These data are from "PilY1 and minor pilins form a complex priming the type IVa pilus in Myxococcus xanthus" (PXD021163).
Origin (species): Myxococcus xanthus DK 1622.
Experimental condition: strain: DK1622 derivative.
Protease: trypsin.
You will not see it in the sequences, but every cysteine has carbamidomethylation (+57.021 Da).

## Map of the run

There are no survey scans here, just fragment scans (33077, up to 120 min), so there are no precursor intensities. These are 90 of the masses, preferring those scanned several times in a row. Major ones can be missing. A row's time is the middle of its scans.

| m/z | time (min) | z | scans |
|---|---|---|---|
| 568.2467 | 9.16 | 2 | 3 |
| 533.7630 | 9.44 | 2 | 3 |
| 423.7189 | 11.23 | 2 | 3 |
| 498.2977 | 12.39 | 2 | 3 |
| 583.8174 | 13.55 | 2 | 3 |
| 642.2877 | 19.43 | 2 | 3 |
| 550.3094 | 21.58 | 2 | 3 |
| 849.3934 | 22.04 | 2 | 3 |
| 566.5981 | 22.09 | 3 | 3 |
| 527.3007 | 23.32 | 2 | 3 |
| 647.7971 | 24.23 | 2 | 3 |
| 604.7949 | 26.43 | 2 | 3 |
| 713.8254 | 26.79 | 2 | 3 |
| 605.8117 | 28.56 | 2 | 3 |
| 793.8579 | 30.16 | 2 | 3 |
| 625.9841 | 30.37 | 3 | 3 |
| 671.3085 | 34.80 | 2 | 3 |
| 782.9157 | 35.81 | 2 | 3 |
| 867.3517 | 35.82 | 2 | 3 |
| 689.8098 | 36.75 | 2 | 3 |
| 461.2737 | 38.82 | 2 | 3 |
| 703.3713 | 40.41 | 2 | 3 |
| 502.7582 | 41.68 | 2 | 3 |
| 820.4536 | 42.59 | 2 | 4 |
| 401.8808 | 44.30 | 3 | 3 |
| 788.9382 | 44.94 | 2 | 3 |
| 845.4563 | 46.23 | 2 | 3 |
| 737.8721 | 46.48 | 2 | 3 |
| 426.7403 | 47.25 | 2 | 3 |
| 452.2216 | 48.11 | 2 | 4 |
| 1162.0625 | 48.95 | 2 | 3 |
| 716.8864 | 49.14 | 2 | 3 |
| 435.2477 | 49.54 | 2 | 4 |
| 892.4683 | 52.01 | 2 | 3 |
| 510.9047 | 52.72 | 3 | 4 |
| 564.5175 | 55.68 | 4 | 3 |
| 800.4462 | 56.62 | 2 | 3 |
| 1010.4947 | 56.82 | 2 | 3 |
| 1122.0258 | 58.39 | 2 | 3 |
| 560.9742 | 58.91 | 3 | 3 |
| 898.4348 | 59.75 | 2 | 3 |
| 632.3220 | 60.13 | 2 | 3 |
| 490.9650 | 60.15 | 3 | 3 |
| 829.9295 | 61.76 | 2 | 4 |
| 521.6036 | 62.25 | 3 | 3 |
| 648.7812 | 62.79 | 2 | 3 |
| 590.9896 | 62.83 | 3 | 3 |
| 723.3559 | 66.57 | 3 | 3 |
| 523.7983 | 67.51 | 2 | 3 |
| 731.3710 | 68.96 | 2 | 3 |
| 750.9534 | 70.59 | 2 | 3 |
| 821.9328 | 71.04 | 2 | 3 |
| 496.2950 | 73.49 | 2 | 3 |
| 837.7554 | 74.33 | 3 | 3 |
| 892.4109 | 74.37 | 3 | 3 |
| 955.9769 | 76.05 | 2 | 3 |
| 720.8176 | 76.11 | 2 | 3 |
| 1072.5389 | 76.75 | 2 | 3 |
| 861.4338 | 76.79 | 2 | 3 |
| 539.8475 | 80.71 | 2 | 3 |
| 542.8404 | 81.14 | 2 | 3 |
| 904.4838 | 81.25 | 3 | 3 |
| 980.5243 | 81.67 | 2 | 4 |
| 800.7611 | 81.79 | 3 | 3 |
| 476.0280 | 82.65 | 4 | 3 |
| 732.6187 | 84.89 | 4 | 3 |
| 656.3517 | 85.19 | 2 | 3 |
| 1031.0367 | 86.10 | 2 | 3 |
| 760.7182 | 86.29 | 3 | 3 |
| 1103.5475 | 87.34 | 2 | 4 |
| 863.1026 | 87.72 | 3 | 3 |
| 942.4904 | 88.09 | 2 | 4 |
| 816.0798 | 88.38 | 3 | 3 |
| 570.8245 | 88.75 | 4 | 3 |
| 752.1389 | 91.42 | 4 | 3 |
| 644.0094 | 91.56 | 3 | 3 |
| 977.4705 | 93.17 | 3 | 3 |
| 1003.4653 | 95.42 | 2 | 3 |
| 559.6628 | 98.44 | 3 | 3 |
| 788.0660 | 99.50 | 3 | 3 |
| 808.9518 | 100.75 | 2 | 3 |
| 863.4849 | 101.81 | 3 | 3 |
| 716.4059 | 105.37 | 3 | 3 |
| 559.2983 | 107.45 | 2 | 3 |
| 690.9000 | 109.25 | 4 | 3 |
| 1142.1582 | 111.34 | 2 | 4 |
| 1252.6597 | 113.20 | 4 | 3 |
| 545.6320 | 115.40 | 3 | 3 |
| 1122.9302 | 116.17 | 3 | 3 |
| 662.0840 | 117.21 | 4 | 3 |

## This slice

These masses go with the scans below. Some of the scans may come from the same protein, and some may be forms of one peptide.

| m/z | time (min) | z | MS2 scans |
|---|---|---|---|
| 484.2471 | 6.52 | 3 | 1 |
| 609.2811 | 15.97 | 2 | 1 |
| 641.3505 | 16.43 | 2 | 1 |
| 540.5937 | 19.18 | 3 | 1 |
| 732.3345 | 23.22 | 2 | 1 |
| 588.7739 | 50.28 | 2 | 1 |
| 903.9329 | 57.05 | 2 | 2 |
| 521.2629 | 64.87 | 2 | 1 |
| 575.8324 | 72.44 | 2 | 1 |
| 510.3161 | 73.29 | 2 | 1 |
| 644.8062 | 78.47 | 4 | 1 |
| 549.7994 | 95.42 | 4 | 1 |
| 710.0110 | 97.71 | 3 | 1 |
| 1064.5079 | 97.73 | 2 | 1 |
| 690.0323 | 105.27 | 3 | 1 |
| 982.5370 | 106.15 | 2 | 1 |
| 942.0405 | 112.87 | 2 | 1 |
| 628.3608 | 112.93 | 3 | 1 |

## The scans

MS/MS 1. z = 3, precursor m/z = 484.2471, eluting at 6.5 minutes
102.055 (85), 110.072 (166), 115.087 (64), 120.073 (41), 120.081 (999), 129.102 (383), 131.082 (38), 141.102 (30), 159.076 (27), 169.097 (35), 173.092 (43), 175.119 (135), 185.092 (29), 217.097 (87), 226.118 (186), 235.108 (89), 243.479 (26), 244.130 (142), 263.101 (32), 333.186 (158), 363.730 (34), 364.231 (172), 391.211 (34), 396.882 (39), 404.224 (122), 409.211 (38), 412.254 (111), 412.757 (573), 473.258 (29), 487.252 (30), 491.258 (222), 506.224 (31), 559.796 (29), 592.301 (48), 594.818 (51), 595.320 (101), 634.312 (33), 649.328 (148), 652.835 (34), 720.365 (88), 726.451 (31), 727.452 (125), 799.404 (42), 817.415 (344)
ID: FDKDKPAGTSASAR, almost certain
From: ATPase (MXAN_3976, Q1D5B7)
Peak identities: [(120.081, "imm(F)"), (131.082, "internal-GT-28"), (141.102, "internal-PA-28"), (159.076, "internal-GT"), (169.097, "internal-PA"), (175.119, "y(1)"), (226.118, "internal-PAG"), (235.108, "a(2)"), (244.130, "internal-DK"), (263.101, "b(2)"), (333.186, "y(3)"), (396.882, "y(12)(3+)"), (404.224, "y(4)"), (409.211, "y(9)(2+)"), (473.258, "y(10)(2+)"), (487.252, "internal-DKDK"), (491.258, "y(5)"), (506.224, "b(4)"), (592.301, "y(6)"), (594.818, "y(12)(2+)"), (634.312, "b(5)"), (649.328, "y(7)"), (720.365, "y(8)"), (799.404, "y(9)-18"), (817.415, "y(9)")]

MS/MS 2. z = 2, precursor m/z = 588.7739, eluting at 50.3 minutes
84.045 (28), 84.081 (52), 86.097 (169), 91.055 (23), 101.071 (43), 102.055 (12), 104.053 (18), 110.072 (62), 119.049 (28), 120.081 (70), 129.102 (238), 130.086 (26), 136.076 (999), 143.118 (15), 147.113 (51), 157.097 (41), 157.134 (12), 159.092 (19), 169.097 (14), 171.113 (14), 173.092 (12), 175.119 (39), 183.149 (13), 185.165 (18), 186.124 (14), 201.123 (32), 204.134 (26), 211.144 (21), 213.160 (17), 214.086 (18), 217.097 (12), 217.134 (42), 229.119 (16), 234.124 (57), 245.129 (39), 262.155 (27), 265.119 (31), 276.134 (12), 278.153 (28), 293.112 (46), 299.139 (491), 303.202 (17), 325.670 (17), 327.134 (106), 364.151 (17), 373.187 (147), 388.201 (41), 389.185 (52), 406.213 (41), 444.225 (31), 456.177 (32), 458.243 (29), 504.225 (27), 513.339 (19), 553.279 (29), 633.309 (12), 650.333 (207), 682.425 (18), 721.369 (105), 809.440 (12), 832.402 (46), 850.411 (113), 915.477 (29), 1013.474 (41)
ID: YYEAPFQMK, almost certain
From: ATPase (MXAN_3976, Q1D5B7)
Peak identities: [(84.045, "imm(E-18)"), (84.081, "imm(K-17)"), (101.071, "imm(Q)"), (102.055, "imm(E)"), (104.053, "imm(M)"), (120.081, "imm(F)"), (129.102, "y(1)-18"), (130.086, "y(1)-17"), (136.076, "imm(Y)"), (147.113, "y(1)"), (169.097, "internal-AP"), (217.134, "internal-PF-28"), (245.129, "internal-PF"), (265.119, "internal-YE-28"), (276.134, "internal-FQ"), (278.153, "y(2)"), (293.112, "internal-YE"), (299.139, "a(2)"), (325.670, "y(5)(2+)"), (327.134, "b(2)"), (364.151, "internal-YEA"), (373.187, "internal-PFQ"), (388.201, "y(3)-18"), (389.185, "y(3)-17"), (406.213, "y(3)"), (444.225, "internal-APFQ"), (456.177, "b(3)"), (504.225, "internal-PFQM"), (553.279, "y(4)"), (633.309, "y(5)-17"), (650.333, "y(5)"), (721.369, "y(6)"), (832.402, "y(7)-18"), (850.411, "y(7)"), (1013.474, "y(8)")]

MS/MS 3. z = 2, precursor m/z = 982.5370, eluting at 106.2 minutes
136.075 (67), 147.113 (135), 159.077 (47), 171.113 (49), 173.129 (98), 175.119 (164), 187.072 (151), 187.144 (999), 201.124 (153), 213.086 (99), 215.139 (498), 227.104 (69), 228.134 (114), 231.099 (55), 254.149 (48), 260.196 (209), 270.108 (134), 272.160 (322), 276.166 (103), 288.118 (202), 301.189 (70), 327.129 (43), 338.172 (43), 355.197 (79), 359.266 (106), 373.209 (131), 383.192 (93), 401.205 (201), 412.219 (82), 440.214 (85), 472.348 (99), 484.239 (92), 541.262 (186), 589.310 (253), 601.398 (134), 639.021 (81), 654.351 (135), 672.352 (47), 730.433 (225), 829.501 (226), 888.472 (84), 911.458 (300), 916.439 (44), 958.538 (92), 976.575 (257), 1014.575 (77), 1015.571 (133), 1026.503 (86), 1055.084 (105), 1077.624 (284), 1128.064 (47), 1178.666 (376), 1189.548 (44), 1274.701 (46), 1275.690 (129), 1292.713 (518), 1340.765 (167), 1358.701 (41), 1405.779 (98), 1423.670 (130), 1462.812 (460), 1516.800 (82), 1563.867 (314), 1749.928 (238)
ID: TLGETGLNTTFVEELVLK, almost certain
From: ATPase (MXAN_3976, Q1D5B7)
Peak identities: [(147.113, "y(1)"), (159.077, "internal-TG"), (171.113, "internal-LG"), (187.072, "internal-GE"), (187.144, "a(2)"), (213.086, "internal-ET-18"), (215.139, "b(2)"), (228.134, "internal-LN"), (231.099, "internal-ET"), (254.149, "b(3)-18"), (260.196, "y(2)"), (270.108, "internal-GET-18"), (272.160, "b(3)"), (288.118, "internal-GET"), (359.266, "y(3)"), (373.209, "a(4)"), (383.192, "b(4)-18"), (401.205, "b(4)"), (472.348, "y(4)"), (484.239, "b(5)-18"), (541.262, "b(6)-18"), (601.398, "y(5)"), (654.351, "b(7)-18"), (672.352, "b(7)"), (730.433, "y(6)"), (829.501, "y(7)"), (976.575, "y(8)"), (1077.624, "y(9)"), (1178.666, "y(10)"), (1274.701, "y(11)-18"), (1275.690, "y(11)-17"), (1292.713, "y(11)"), (1405.779, "y(12)"), (1462.812, "y(13)"), (1563.867, "y(14)"), (1749.928, "y(16)")]

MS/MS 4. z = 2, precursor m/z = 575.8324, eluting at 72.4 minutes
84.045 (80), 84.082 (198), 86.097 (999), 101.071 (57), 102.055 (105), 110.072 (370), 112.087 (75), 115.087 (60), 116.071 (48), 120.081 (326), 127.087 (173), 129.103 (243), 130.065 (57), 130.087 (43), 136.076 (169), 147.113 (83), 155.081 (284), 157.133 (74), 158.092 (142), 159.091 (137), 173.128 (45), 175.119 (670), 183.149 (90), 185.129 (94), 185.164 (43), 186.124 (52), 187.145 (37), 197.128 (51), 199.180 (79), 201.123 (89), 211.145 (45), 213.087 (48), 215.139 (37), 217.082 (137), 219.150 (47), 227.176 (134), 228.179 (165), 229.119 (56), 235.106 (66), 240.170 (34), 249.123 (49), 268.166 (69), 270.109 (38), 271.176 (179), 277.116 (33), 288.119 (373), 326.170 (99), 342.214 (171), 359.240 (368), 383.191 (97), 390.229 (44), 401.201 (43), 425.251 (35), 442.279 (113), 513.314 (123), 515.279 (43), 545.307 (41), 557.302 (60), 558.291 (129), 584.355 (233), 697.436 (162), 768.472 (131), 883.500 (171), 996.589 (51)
ID: GPLDALAAPLGR, almost certain
From: protein-glutamate methylesterase (MXAN_0714, Q1DEE1)
Peak identities: [(86.097, "imm(L/I)"), (112.087, "imm(R-17)"), (127.087, "a(2)"), (155.081, "b(2)"), (157.133, "internal-AL-28"), (158.092, "y(1)-17"), (175.119, "y(1)"), (183.149, "internal-PL-28"), (185.129, "internal-AL"), (201.123, "internal-LD-28"), (211.145, "internal-PL"), (229.119, "internal-LD"), (240.170, "a(3)"), (268.166, "b(3)"), (326.170, "internal-PLD"), (383.191, "b(4)"), (425.251, "y(4)-17"), (442.279, "y(4)"), (513.314, "y(5)"), (584.355, "y(6)"), (697.436, "y(7)"), (768.472, "y(8)"), (883.500, "y(9)"), (996.589, "y(10)")]

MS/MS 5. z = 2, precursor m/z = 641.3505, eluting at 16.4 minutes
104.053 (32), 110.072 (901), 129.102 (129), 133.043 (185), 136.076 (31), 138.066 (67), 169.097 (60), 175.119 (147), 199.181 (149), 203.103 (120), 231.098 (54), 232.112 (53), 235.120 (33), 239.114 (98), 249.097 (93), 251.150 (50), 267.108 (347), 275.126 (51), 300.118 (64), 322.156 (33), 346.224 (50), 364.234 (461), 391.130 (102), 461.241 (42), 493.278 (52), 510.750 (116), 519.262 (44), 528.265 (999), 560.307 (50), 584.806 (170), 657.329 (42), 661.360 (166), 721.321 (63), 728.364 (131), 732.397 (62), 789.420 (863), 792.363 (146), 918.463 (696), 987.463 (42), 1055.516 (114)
ID: LLHEGATVTQGR, almost certain
From: Oxidoreductase, 2OG-Fe(II) oxygenase family (MXAN_2218, Q1DA84)
Peak identities: [(110.072, "imm(H)"), (175.119, "y(1)"), (199.181, "a(2)"), (239.114, "internal-HE-28"), (249.097, "internal-HE-18"), (251.150, "internal-LH"), (267.108, "internal-HE"), (346.224, "b(3)-18"), (364.234, "b(3)"), (461.241, "y(4)"), (493.278, "b(4)"), (519.262, "y(10)-18(2+)"), (528.265, "y(10)(2+)"), (560.307, "y(5)"), (584.806, "y(11)(2+)"), (661.360, "y(6)"), (732.397, "y(7)"), (789.420, "y(8)"), (918.463, "y(9)"), (1055.516, "y(10)")]

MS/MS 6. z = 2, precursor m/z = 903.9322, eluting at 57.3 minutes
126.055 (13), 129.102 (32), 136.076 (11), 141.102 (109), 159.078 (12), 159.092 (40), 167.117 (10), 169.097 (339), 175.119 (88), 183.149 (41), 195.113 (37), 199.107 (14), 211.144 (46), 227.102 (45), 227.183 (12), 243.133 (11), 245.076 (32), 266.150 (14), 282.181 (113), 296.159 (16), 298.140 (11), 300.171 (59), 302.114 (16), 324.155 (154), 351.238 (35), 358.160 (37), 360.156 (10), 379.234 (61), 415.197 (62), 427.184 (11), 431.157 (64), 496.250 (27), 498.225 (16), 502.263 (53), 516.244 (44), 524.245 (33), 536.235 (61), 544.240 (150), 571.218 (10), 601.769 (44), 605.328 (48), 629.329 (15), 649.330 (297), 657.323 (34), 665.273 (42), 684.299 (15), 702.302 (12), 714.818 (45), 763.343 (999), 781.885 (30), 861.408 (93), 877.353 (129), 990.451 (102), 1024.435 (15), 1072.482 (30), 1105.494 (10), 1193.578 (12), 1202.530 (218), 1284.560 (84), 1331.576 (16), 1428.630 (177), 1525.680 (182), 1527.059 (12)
ID: PALPPEPDEPDFPTER, almost certain
From: ATPase (MXAN_3976, Q1D5B7)
Peak identities: [(141.102, "a(2)"), (167.117, "internal-PP-28"), (169.097, "b(2)"), (175.119, "y(1)"), (183.149, "internal-LP-28"), (195.113, "internal-PP"), (199.107, "internal-PT"), (211.144, "internal-LP"), (227.102, "internal-PE"), (245.076, "internal-DE"), (282.181, "b(3)"), (324.155, "internal-PPE"), (351.238, "a(4)"), (360.156, "internal-PDF"), (379.234, "b(4)"), (502.263, "y(4)"), (536.235, "internal-PPEPD"), (544.240, "y(9)-18(2+)"), (601.769, "y(10)(2+)"), (605.328, "b(6)"), (649.330, "y(5)"), (665.273, "internal-PPEPDE"), (714.818, "y(12)(2+)"), (763.343, "y(13)(2+)"), (861.408, "y(7)"), (990.451, "y(8)"), (1202.530, "y(10)"), (1331.576, "y(11)"), (1428.630, "y(12)"), (1525.680, "y(13)")]

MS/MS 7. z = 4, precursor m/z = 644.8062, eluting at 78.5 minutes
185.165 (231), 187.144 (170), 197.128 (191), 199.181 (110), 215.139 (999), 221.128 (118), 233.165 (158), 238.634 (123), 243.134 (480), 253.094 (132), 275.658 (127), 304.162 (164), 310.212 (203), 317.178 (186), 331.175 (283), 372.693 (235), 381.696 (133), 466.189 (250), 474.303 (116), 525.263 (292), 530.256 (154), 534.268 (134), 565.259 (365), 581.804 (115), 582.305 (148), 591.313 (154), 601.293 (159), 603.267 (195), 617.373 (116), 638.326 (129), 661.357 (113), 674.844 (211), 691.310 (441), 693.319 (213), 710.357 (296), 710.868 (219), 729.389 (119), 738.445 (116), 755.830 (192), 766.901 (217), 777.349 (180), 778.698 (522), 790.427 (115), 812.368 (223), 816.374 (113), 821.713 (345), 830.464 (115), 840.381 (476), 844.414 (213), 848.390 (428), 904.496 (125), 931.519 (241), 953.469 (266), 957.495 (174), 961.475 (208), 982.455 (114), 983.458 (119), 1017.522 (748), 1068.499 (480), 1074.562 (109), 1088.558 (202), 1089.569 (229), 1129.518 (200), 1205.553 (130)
ID: LEVQRPDEEQFHDIFQVMCR, highly likely
From: ATPase (MXAN_3976, Q1D5B7)
Peak identities: [(215.139, "a(2)"), (243.134, "b(2)"), (466.189, "y(3)"), (565.259, "y(4)"), (693.319, "y(5)"), (778.698, "y(18)(3+)"), (812.368, "b(13)(2+)"), (821.713, "y(19)(3+)"), (840.381, "y(6)"), (953.469, "y(7)"), (1068.499, "y(8)"), (1205.553, "y(9)")]

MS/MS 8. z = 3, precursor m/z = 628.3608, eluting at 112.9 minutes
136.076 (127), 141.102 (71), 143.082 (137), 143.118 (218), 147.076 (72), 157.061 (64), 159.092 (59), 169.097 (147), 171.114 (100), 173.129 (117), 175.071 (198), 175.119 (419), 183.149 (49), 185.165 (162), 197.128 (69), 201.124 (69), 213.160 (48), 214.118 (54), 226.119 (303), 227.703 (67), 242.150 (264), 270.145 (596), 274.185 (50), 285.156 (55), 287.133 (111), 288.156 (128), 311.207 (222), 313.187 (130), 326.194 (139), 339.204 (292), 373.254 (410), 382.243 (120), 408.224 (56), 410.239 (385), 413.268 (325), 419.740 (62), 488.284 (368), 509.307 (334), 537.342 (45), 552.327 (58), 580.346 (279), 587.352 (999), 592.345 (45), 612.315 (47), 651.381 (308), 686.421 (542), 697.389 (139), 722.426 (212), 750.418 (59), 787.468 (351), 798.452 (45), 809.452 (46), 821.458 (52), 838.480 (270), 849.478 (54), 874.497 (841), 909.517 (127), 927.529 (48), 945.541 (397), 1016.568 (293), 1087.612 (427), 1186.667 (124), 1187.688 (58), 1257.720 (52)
ID: SSLPAGLAVAAASTVVDVVR, almost certain
From: Conserved domain protein (MXAN_6904, Q1CX55)
Peak identities: [(141.102, "internal-PA-28"), (143.082, "internal-AA"), (143.118, "internal-GL-28"), (147.076, "a(2)"), (157.061, "b(2)-18"), (169.097, "internal-PA"), (171.114, "internal-GL"), (173.129, "internal-SL-28"), (175.071, "b(2)"), (175.119, "y(1)"), (201.124, "internal-SL"), (214.118, "internal-AAA"), (226.119, "internal-PAG"), (242.150, "internal-AGL"), (270.145, "b(3)-18"), (274.185, "y(2)"), (288.156, "b(3)"), (313.187, "internal-AGLA"), (339.204, "internal-LPAG"), (373.254, "y(3)"), (410.239, "internal-PAGLA"), (488.284, "y(4)"), (509.307, "internal-PAGLAV"), (587.352, "y(5)"), (686.421, "y(6)"), (697.389, "b(8)"), (787.468, "y(7)"), (798.452, "y(17)(2+)"), (849.478, "b(10)-18"), (874.497, "y(8)"), (927.529, "y(9)-18"), (945.541, "y(9)"), (1016.568, "y(10)"), (1087.612, "y(11)"), (1186.667, "y(12)"), (1257.720, "y(13)")]

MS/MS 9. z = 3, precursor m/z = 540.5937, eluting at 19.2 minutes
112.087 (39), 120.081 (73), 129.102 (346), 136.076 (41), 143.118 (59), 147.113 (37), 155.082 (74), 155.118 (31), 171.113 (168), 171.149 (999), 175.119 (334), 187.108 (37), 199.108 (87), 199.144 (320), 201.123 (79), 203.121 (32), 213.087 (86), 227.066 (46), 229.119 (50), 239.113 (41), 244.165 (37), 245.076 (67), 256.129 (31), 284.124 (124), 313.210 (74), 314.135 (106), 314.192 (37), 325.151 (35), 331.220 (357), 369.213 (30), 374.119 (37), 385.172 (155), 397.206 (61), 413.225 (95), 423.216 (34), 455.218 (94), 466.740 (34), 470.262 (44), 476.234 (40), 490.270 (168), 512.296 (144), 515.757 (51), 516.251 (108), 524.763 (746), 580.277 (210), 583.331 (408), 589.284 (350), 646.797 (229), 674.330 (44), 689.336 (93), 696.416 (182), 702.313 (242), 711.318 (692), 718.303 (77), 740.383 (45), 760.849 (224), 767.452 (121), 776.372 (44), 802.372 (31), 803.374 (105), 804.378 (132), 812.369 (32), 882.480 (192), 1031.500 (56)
ID: VVEDEPGTSPYDRR, almost certain
From: ATPase (MXAN_3976, Q1D5B7)
Peak identities: [(112.087, "imm(R-17)"), (136.076, "imm(Y)"), (155.082, "internal-PG"), (171.149, "a(2)"), (175.119, "y(1)"), (199.144, "b(2)"), (201.123, "internal-VE-28"), (227.066, "internal-ED-18"), (229.119, "internal-VE"), (245.076, "internal-ED"), (256.129, "internal-PGT"), (284.124, "internal-EPG"), (313.210, "y(2)-18"), (314.192, "y(2)-17"), (331.220, "y(2)"), (374.119, "internal-EDE"), (385.172, "internal-EPGT"), (476.234, "y(8)(2+)"), (515.757, "y(9)-18(2+)"), (516.251, "y(9)-17(2+)"), (524.763, "y(9)(2+)"), (580.277, "y(10)-18(2+)"), (589.284, "y(10)(2+)"), (646.797, "y(11)(2+)"), (689.336, "y(5)-17"), (702.313, "y(12)-18(2+)"), (711.318, "y(12)(2+)"), (760.849, "y(13)(2+)"), (776.372, "y(6)-17")]

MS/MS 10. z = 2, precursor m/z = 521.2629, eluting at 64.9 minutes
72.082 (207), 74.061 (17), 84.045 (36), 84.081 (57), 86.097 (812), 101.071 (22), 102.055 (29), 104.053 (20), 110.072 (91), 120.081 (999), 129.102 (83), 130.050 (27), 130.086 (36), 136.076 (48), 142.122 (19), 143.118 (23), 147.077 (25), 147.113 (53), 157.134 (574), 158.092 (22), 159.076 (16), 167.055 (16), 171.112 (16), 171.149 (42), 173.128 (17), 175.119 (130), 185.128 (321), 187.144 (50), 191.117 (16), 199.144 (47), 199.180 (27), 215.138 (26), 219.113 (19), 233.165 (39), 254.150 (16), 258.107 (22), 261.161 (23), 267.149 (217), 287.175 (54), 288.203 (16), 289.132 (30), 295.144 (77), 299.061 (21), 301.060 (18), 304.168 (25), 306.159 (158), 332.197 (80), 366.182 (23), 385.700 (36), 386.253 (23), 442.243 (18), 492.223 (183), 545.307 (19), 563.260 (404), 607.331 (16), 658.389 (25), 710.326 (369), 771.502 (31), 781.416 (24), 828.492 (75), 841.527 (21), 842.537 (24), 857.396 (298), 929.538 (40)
ID: ALFFAGEMR, almost certain
From: ATPase (MXAN_3976, Q1D5B7)
Peak identities: [(84.045, "imm(E-18)"), (86.097, "imm(L/I)"), (102.055, "imm(E)"), (104.053, "imm(M)"), (120.081, "imm(F)"), (157.134, "a(2)"), (158.092, "y(1)-17"), (175.119, "y(1)"), (185.128, "b(2)"), (191.117, "internal-FA-28"), (219.113, "internal-FA"), (233.165, "internal-LF-28"), (258.107, "internal-AGE"), (261.161, "internal-LF"), (267.149, "internal-FF-28"), (289.132, "y(2)-17"), (295.144, "internal-FF"), (306.159, "y(2)"), (332.197, "b(3)"), (366.182, "internal-FFA"), (492.223, "y(4)"), (563.260, "y(5)"), (710.326, "y(6)"), (857.396, "y(7)")]
Probable second peptide in the scan: ITGLLQELR (2+, m/z 521.82): b(2) 215.138, y(2) 288.203, y(4) 545.307, y(5) 658.389, y(7) 828.492, y(8) 929.538

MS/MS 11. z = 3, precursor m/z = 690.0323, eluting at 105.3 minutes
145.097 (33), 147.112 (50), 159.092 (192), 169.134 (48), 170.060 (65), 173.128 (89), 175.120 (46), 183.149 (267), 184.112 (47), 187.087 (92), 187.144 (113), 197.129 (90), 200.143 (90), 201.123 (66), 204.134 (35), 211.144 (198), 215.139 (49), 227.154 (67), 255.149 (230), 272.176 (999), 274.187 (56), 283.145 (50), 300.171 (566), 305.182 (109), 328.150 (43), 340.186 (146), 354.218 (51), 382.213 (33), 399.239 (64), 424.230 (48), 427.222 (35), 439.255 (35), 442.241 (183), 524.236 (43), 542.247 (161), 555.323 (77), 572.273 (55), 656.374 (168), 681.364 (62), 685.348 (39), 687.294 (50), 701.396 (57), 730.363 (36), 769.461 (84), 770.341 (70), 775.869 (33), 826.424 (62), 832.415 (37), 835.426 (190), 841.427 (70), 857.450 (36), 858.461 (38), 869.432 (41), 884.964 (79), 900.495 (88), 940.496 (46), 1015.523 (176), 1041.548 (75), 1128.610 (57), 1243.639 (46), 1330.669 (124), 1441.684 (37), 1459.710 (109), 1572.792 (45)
ID: WIVPLESDIDMLTLHTGK, almost certain
From: ATPase (MXAN_3976, Q1D5B7)
Peak identities: [(147.112, "y(1)"), (159.092, "imm(W)"), (169.134, "internal-VP-28"), (183.149, "internal-PL-28"), (187.144, "internal-LT-28"), (197.129, "internal-VP"), (204.134, "y(2)"), (211.144, "internal-PL"), (215.139, "internal-LT"), (272.176, "a(2)"), (300.171, "b(2)"), (305.182, "y(3)"), (340.186, "internal-PLE"), (399.239, "b(3)"), (424.230, "y(4)-18"), (439.255, "internal-VPLE"), (442.241, "y(4)"), (542.247, "internal-PLESD"), (555.323, "y(5)"), (656.374, "y(6)"), (730.363, "y(13)(2+)"), (769.461, "y(7)"), (826.424, "y(15)-18(2+)"), (835.426, "y(15)(2+)"), (884.964, "y(16)(2+)"), (900.495, "y(8)"), (1015.523, "y(9)"), (1128.610, "y(10)"), (1243.639, "y(11)"), (1330.669, "y(12)"), (1459.710, "y(13)"), (1572.792, "y(14)")]

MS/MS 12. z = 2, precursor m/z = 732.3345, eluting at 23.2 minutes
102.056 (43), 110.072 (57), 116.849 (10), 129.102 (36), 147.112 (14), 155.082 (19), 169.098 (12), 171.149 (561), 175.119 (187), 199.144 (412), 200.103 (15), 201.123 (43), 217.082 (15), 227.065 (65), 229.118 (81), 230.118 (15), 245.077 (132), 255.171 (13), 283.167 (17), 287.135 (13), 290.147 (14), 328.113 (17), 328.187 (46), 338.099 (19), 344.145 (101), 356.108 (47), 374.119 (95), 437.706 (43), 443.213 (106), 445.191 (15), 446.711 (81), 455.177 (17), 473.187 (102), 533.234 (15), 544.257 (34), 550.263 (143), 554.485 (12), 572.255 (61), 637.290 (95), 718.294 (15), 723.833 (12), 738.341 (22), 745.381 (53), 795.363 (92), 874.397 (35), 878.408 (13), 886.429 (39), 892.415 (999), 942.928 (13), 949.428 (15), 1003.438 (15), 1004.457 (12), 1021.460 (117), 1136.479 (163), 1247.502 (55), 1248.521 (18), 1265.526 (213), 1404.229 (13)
Relative to scan 9, the neutral mass is about 156.10 Da lighter. The peaks in common include scan 9's b(2) and y(1). Moved by the same mass, divided by the ion's charge: that scan's y(9)(2+) to 446.711 (y(8)(2+) here).
ID: VVEDEPGTSPYDR, almost certain
From: ATPase (MXAN_3976, Q1D5B7)
Peak identities: [(102.056, "imm(E)"), (155.082, "internal-PG"), (171.149, "a(2)"), (175.119, "y(1)"), (199.144, "b(2)"), (201.123, "internal-VE-28"), (217.082, "internal-ED-28"), (227.065, "internal-ED-18"), (229.118, "internal-VE"), (245.077, "internal-ED"), (290.147, "y(2)"), (328.187, "b(3)"), (344.145, "internal-VED"), (356.108, "internal-EDE-18"), (374.119, "internal-EDE"), (437.706, "y(8)-18(2+)"), (443.213, "b(4)"), (446.711, "y(8)(2+)"), (473.187, "internal-VEDE"), (533.234, "y(4)-17"), (544.257, "a(5)"), (550.263, "y(4)"), (572.255, "b(5)"), (637.290, "y(5)"), (738.341, "y(6)"), (795.363, "y(7)"), (874.397, "y(8)-18"), (892.415, "y(8)"), (1021.460, "y(9)"), (1136.479, "y(10)"), (1265.526, "y(11)")]

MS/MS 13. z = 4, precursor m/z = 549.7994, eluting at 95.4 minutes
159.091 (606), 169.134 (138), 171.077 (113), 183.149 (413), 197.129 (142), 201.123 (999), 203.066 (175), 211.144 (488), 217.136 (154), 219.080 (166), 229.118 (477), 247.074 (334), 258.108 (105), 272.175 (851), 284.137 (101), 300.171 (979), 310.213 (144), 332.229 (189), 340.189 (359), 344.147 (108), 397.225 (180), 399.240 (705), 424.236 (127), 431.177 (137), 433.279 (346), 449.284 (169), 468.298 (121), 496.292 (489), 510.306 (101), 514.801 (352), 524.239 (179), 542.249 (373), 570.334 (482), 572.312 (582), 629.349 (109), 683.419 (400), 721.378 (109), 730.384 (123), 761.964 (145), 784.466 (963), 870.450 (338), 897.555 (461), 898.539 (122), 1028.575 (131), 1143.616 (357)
Relative to scan 11, this peptide measures about 128.09 Da heavier. The peaks in common include that scan's b(2) and b(3). Shifted by that mass: scan 11's y(2) to 332.229 (y(3) here), y(3) to 433.279 (y(4) here), y(4) to 570.334 (y(5) here), y(5) to 683.419 (y(6) here), y(6) to 784.466 (y(7) here).
ID: WIVPLESDIDMLTLHTGKK, almost certain
From: ATPase (MXAN_3976, Q1D5B7)
Peak identities: [(159.091, "imm(W)"), (169.134, "internal-VP-28"), (183.149, "internal-PL-28"), (197.129, "internal-VP"), (201.123, "internal-DI-28"), (203.066, "internal-SD"), (211.144, "internal-PL"), (219.080, "internal-DM-28"), (229.118, "internal-DI"), (247.074, "internal-DM"), (272.175, "a(2)"), (300.171, "b(2)"), (310.213, "internal-IVP"), (332.229, "y(3)"), (340.189, "internal-PLE"), (344.147, "internal-DID"), (399.240, "b(3)"), (431.177, "internal-SDID"), (433.279, "y(4)"), (449.284, "y(8)(2+)"), (468.298, "a(4)"), (496.292, "b(4)"), (514.801, "y(9)(2+)"), (542.249, "internal-PLESD"), (570.334, "y(5)"), (572.312, "y(10)(2+)"), (683.419, "y(6)"), (721.378, "y(13)-17(2+)"), (784.466, "y(7)"), (897.555, "y(8)"), (1143.616, "y(10)")]

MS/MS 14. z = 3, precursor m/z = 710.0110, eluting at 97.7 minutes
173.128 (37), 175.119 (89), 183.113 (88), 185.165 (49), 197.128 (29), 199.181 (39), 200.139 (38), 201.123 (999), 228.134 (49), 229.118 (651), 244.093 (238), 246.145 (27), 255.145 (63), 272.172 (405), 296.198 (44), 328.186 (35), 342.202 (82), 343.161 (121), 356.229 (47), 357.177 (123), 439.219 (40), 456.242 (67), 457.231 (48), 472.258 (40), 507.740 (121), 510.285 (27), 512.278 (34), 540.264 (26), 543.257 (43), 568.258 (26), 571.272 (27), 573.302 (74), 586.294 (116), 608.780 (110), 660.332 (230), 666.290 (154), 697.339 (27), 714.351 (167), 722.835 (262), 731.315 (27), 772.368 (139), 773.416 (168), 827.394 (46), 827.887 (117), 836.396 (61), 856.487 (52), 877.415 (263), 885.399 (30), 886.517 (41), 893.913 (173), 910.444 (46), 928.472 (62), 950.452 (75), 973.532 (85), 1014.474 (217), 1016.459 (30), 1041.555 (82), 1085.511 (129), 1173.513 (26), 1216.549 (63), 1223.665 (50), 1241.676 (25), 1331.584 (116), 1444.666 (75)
ID: DLLDQVIDMAHYQGQEPR, almost certain
From: ATPase (MXAN_3976, Q1D5B7)
Peak identities: [(175.119, "y(1)"), (200.139, "internal-QV-28"), (201.123, "a(2)"), (228.134, "internal-QV"), (229.118, "b(2)"), (244.093, "internal-DQ"), (255.145, "y(2)-17"), (272.172, "y(2)"), (328.186, "internal-VID"), (342.202, "b(3)"), (343.161, "internal-DQV"), (357.177, "internal-LDQ"), (456.242, "internal-LDQV"), (457.231, "b(4)"), (507.740, "y(8)(2+)"), (543.257, "y(9)(2+)"), (568.258, "b(5)-17"), (586.294, "y(5)"), (608.780, "y(10)(2+)"), (666.290, "y(11)(2+)"), (714.351, "y(6)"), (722.835, "y(12)(2+)"), (772.368, "y(13)(2+)"), (827.394, "y(14)-18(2+)"), (827.887, "y(14)-17(2+)"), (836.396, "y(14)(2+)"), (877.415, "y(7)"), (885.399, "y(15)-17(2+)"), (893.913, "y(15)(2+)"), (950.452, "y(16)(2+)"), (1014.474, "y(8)"), (1085.511, "y(9)"), (1216.549, "y(10)"), (1331.584, "y(11)"), (1444.666, "y(12)")]

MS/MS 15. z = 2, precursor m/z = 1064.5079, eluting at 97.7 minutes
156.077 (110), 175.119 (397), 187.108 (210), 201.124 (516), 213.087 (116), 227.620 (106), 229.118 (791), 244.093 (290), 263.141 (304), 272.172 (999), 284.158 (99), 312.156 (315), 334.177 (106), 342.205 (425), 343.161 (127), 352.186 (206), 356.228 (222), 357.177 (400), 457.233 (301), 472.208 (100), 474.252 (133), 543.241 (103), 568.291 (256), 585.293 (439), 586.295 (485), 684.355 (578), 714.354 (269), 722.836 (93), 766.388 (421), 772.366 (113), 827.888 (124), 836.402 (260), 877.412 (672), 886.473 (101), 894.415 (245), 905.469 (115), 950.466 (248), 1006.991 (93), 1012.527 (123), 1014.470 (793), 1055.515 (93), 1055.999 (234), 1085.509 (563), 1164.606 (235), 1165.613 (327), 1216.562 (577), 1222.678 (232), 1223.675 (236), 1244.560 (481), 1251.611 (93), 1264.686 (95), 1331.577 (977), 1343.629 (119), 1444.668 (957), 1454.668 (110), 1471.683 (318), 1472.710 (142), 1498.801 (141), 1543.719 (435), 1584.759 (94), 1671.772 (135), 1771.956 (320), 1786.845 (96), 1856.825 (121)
Same neutral mass as scan 14, at another charge and at about the same time. Shared peaks include that scan's y(9), y(10), y(11), y(12), y(12)(2+), y(13)(2+), y(14)(2+) and y(16)(2+).
ID: DLLDQVIDMAHYQGQEPR, almost certain
From: ATPase (MXAN_3976, Q1D5B7)
Peak identities: [(175.119, "y(1)"), (201.124, "a(2)"), (229.118, "b(2)"), (244.093, "internal-DQ"), (272.172, "y(2)"), (342.205, "b(3)"), (343.161, "internal-DQV"), (357.177, "internal-LDQ"), (457.233, "b(4)"), (568.291, "y(5)-18"), (585.293, "b(5)"), (586.295, "y(5)"), (684.355, "b(6)"), (714.354, "y(6)"), (722.836, "y(12)(2+)"), (772.366, "y(13)(2+)"), (827.888, "y(14)-17(2+)"), (836.402, "y(14)(2+)"), (877.412, "y(7)"), (950.466, "y(16)(2+)"), (1006.991, "y(17)(2+)"), (1014.470, "y(8)"), (1055.515, "parent-18(2+)"), (1055.999, "parent-17(2+)"), (1085.509, "y(9)"), (1216.562, "y(10)"), (1251.611, "b(11)"), (1331.577, "y(11)"), (1444.668, "y(12)"), (1543.719, "y(13)"), (1671.772, "y(14)"), (1786.845, "y(15)"), (1856.825, "b(16)")]

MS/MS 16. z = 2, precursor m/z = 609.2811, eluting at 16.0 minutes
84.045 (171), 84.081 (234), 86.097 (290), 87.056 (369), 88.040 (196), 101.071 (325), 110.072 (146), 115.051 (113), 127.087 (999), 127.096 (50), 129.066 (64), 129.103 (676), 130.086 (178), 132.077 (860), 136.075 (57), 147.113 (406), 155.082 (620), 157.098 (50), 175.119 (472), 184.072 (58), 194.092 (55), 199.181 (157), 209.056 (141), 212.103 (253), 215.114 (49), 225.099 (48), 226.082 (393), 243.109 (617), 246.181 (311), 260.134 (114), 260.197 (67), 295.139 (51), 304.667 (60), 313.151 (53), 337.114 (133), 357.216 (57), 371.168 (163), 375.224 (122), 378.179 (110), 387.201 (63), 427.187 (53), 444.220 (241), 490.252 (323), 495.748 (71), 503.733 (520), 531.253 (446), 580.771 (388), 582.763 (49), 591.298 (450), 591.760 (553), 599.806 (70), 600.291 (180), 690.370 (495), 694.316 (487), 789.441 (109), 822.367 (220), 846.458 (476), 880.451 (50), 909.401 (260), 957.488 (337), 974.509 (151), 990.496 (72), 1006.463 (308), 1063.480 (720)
ID: GPGPSQYSGPDR, almost certain
From: ATPase (MXAN_3976, Q1D5B7)
Peak identities: [(84.045, "imm(Q-17)"), (88.040, "imm(D)"), (101.071, "imm(Q)"), (127.087, "a(2)"), (136.075, "imm(Y)"), (155.082, "b(2)"), (175.119, "y(1)"), (194.092, "b(3)-18"), (212.103, "b(3)"), (295.139, "internal-PSQ-18"), (313.151, "internal-PSQ"), (378.179, "b(5)-18"), (387.201, "y(3)"), (427.187, "y(4)-17"), (444.220, "y(4)"), (503.733, "y(9)(2+)"), (531.253, "y(5)"), (580.771, "y(11)(2+)"), (694.316, "y(6)"), (822.367, "y(7)"), (909.401, "y(8)"), (1006.463, "y(9)"), (1063.480, "y(10)")]

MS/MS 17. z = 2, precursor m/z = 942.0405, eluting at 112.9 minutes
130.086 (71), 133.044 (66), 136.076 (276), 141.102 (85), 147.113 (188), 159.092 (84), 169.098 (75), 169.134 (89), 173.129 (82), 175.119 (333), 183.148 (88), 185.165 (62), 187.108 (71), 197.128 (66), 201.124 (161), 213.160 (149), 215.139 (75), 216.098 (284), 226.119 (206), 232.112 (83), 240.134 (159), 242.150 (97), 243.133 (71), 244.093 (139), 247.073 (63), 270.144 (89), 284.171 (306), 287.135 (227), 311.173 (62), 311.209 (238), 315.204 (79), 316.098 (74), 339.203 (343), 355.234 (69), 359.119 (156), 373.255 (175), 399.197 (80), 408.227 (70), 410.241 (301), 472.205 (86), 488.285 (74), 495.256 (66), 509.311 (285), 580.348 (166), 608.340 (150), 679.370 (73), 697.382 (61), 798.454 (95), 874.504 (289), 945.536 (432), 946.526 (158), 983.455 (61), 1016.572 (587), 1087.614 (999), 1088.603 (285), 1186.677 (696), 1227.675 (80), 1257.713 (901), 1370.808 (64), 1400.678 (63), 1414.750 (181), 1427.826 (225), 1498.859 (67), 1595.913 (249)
Same neutral mass as scan 8, in a different charge state and at about the same time. The peaks in common include scan 8's y(4), y(8), y(9), y(10), y(11), y(12), y(13) and y(17)(2+).
ID: SSLPAGLAVAAASTVVDVVR, highly likely
From: Conserved domain protein (MXAN_6904, Q1CX55)
Peak identities: [(141.102, "internal-PA-28"), (169.098, "internal-PA"), (173.129, "internal-SL-28"), (175.119, "y(1)"), (201.124, "internal-SL"), (226.119, "internal-PAG"), (242.150, "internal-AGL"), (270.144, "b(3)-18"), (339.203, "internal-LPAG"), (355.234, "internal-LAVA"), (373.255, "y(3)"), (410.241, "internal-PAGLA"), (488.285, "y(4)"), (495.256, "b(6)-18"), (509.311, "internal-PAGLAV"), (608.340, "b(7)-18"), (679.370, "b(8)-18"), (697.382, "b(8)"), (798.454, "y(17)(2+)"), (874.504, "y(8)"), (945.536, "y(9)"), (1016.572, "y(10)"), (1087.614, "y(11)"), (1186.677, "y(12)"), (1257.713, "y(13)"), (1370.808, "y(14)"), (1427.826, "y(15)"), (1498.859, "y(16)"), (1595.913, "y(17)")]

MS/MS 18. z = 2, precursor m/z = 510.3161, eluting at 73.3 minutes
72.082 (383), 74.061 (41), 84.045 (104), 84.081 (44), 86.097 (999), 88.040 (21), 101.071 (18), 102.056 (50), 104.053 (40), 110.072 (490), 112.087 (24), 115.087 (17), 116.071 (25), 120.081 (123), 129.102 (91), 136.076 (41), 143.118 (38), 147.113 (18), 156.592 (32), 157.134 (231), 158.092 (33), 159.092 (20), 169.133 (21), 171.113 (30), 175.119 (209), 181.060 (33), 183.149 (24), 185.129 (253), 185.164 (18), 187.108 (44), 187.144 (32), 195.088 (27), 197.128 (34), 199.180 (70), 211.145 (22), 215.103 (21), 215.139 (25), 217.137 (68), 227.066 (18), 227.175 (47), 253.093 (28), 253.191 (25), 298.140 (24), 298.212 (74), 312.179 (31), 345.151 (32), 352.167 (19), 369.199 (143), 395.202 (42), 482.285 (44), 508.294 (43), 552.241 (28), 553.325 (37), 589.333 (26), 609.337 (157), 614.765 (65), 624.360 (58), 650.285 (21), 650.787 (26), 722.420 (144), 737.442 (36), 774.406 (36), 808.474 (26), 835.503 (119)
ID: ALLLTLGYR, almost certain
From: DUF4230 domain-containing protein (MXAN_6327, Q1CYS1)
Peak identities: [(74.061, "imm(T)"), (86.097, "imm(L/I)"), (112.087, "imm(R-17)"), (136.076, "imm(Y)"), (143.118, "internal-LG-28"), (157.134, "a(2)"), (158.092, "y(1)-17"), (171.113, "internal-LG"), (175.119, "y(1)"), (185.129, "b(2)"), (187.144, "internal-LT-28"), (197.128, "internal-LT-18"), (199.180, "internal-LL-28"), (215.139, "internal-LT"), (227.175, "internal-LL"), (298.212, "b(3)"), (395.202, "y(3)"), (609.337, "y(5)"), (722.420, "y(6)"), (835.503, "y(7)")]

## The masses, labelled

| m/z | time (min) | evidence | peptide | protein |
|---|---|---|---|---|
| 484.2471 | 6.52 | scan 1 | FDKDKPAGTSASAR | ATPase (Q1D5B7) |
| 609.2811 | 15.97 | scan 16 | GPGPSQYSGPDR | ATPase (Q1D5B7) |
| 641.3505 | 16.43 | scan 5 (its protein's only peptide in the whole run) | LLHEGATVTQGR | Oxidoreductase, 2OG-Fe(II) oxygenase family (Q1DA84) (rests on one peptide) |
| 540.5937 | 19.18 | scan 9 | VVEDEPGTSPYDRR | ATPase (Q1D5B7) |
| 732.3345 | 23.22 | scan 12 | VVEDEPGTSPYDR | ATPase (Q1D5B7) |
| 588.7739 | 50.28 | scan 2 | YYEAPFQMK | ATPase (Q1D5B7) |
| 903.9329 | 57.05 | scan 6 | PALPPEPDEPDFPTER | ATPase (Q1D5B7) |
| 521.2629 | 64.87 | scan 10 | ALFFAGEMR | ATPase (Q1D5B7) |
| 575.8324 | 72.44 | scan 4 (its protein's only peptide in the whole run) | GPLDALAAPLGR | protein-glutamate methylesterase (Q1DEE1) (rests on one peptide) |
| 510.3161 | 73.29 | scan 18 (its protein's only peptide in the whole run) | ALLLTLGYR | DUF4230 domain-containing protein (Q1CYS1) (rests on one peptide) |
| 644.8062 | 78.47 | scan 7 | LEVQRPDEEQFHDIFQVMCR | ATPase (Q1D5B7) |
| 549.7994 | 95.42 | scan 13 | WIVPLESDIDMLTLHTGKK | ATPase (Q1D5B7) |
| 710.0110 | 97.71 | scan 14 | DLLDQVIDMAHYQGQEPR | ATPase (Q1D5B7) |
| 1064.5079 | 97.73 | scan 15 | DLLDQVIDMAHYQGQEPR | ATPase (Q1D5B7) |
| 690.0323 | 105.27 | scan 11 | WIVPLESDIDMLTLHTGK | ATPase (Q1D5B7) |
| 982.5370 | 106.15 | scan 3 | TLGETGLNTTFVEELVLK | ATPase (Q1D5B7) |
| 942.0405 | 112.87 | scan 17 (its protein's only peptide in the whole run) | SSLPAGLAVAAASTVVDVVR | Conserved domain protein (Q1CX55) (rests on one peptide) |
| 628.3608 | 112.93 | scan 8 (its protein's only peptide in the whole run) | SSLPAGLAVAAASTVVDVVR | Conserved domain protein (Q1CX55) (rests on one peptide) |

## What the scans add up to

- Scans 1, 2, 3, 6, 7, 9, 10, 11, 12, 13, 14, 15 and 16: 12 peptides of ATPase (MXAN_3976, Q1D5B7). These scans cover residues 45-60, 91-102, 141-167, 336-349, 379-387, 412-430, 463-482, 515-532 and 549-562 of its 562 residues.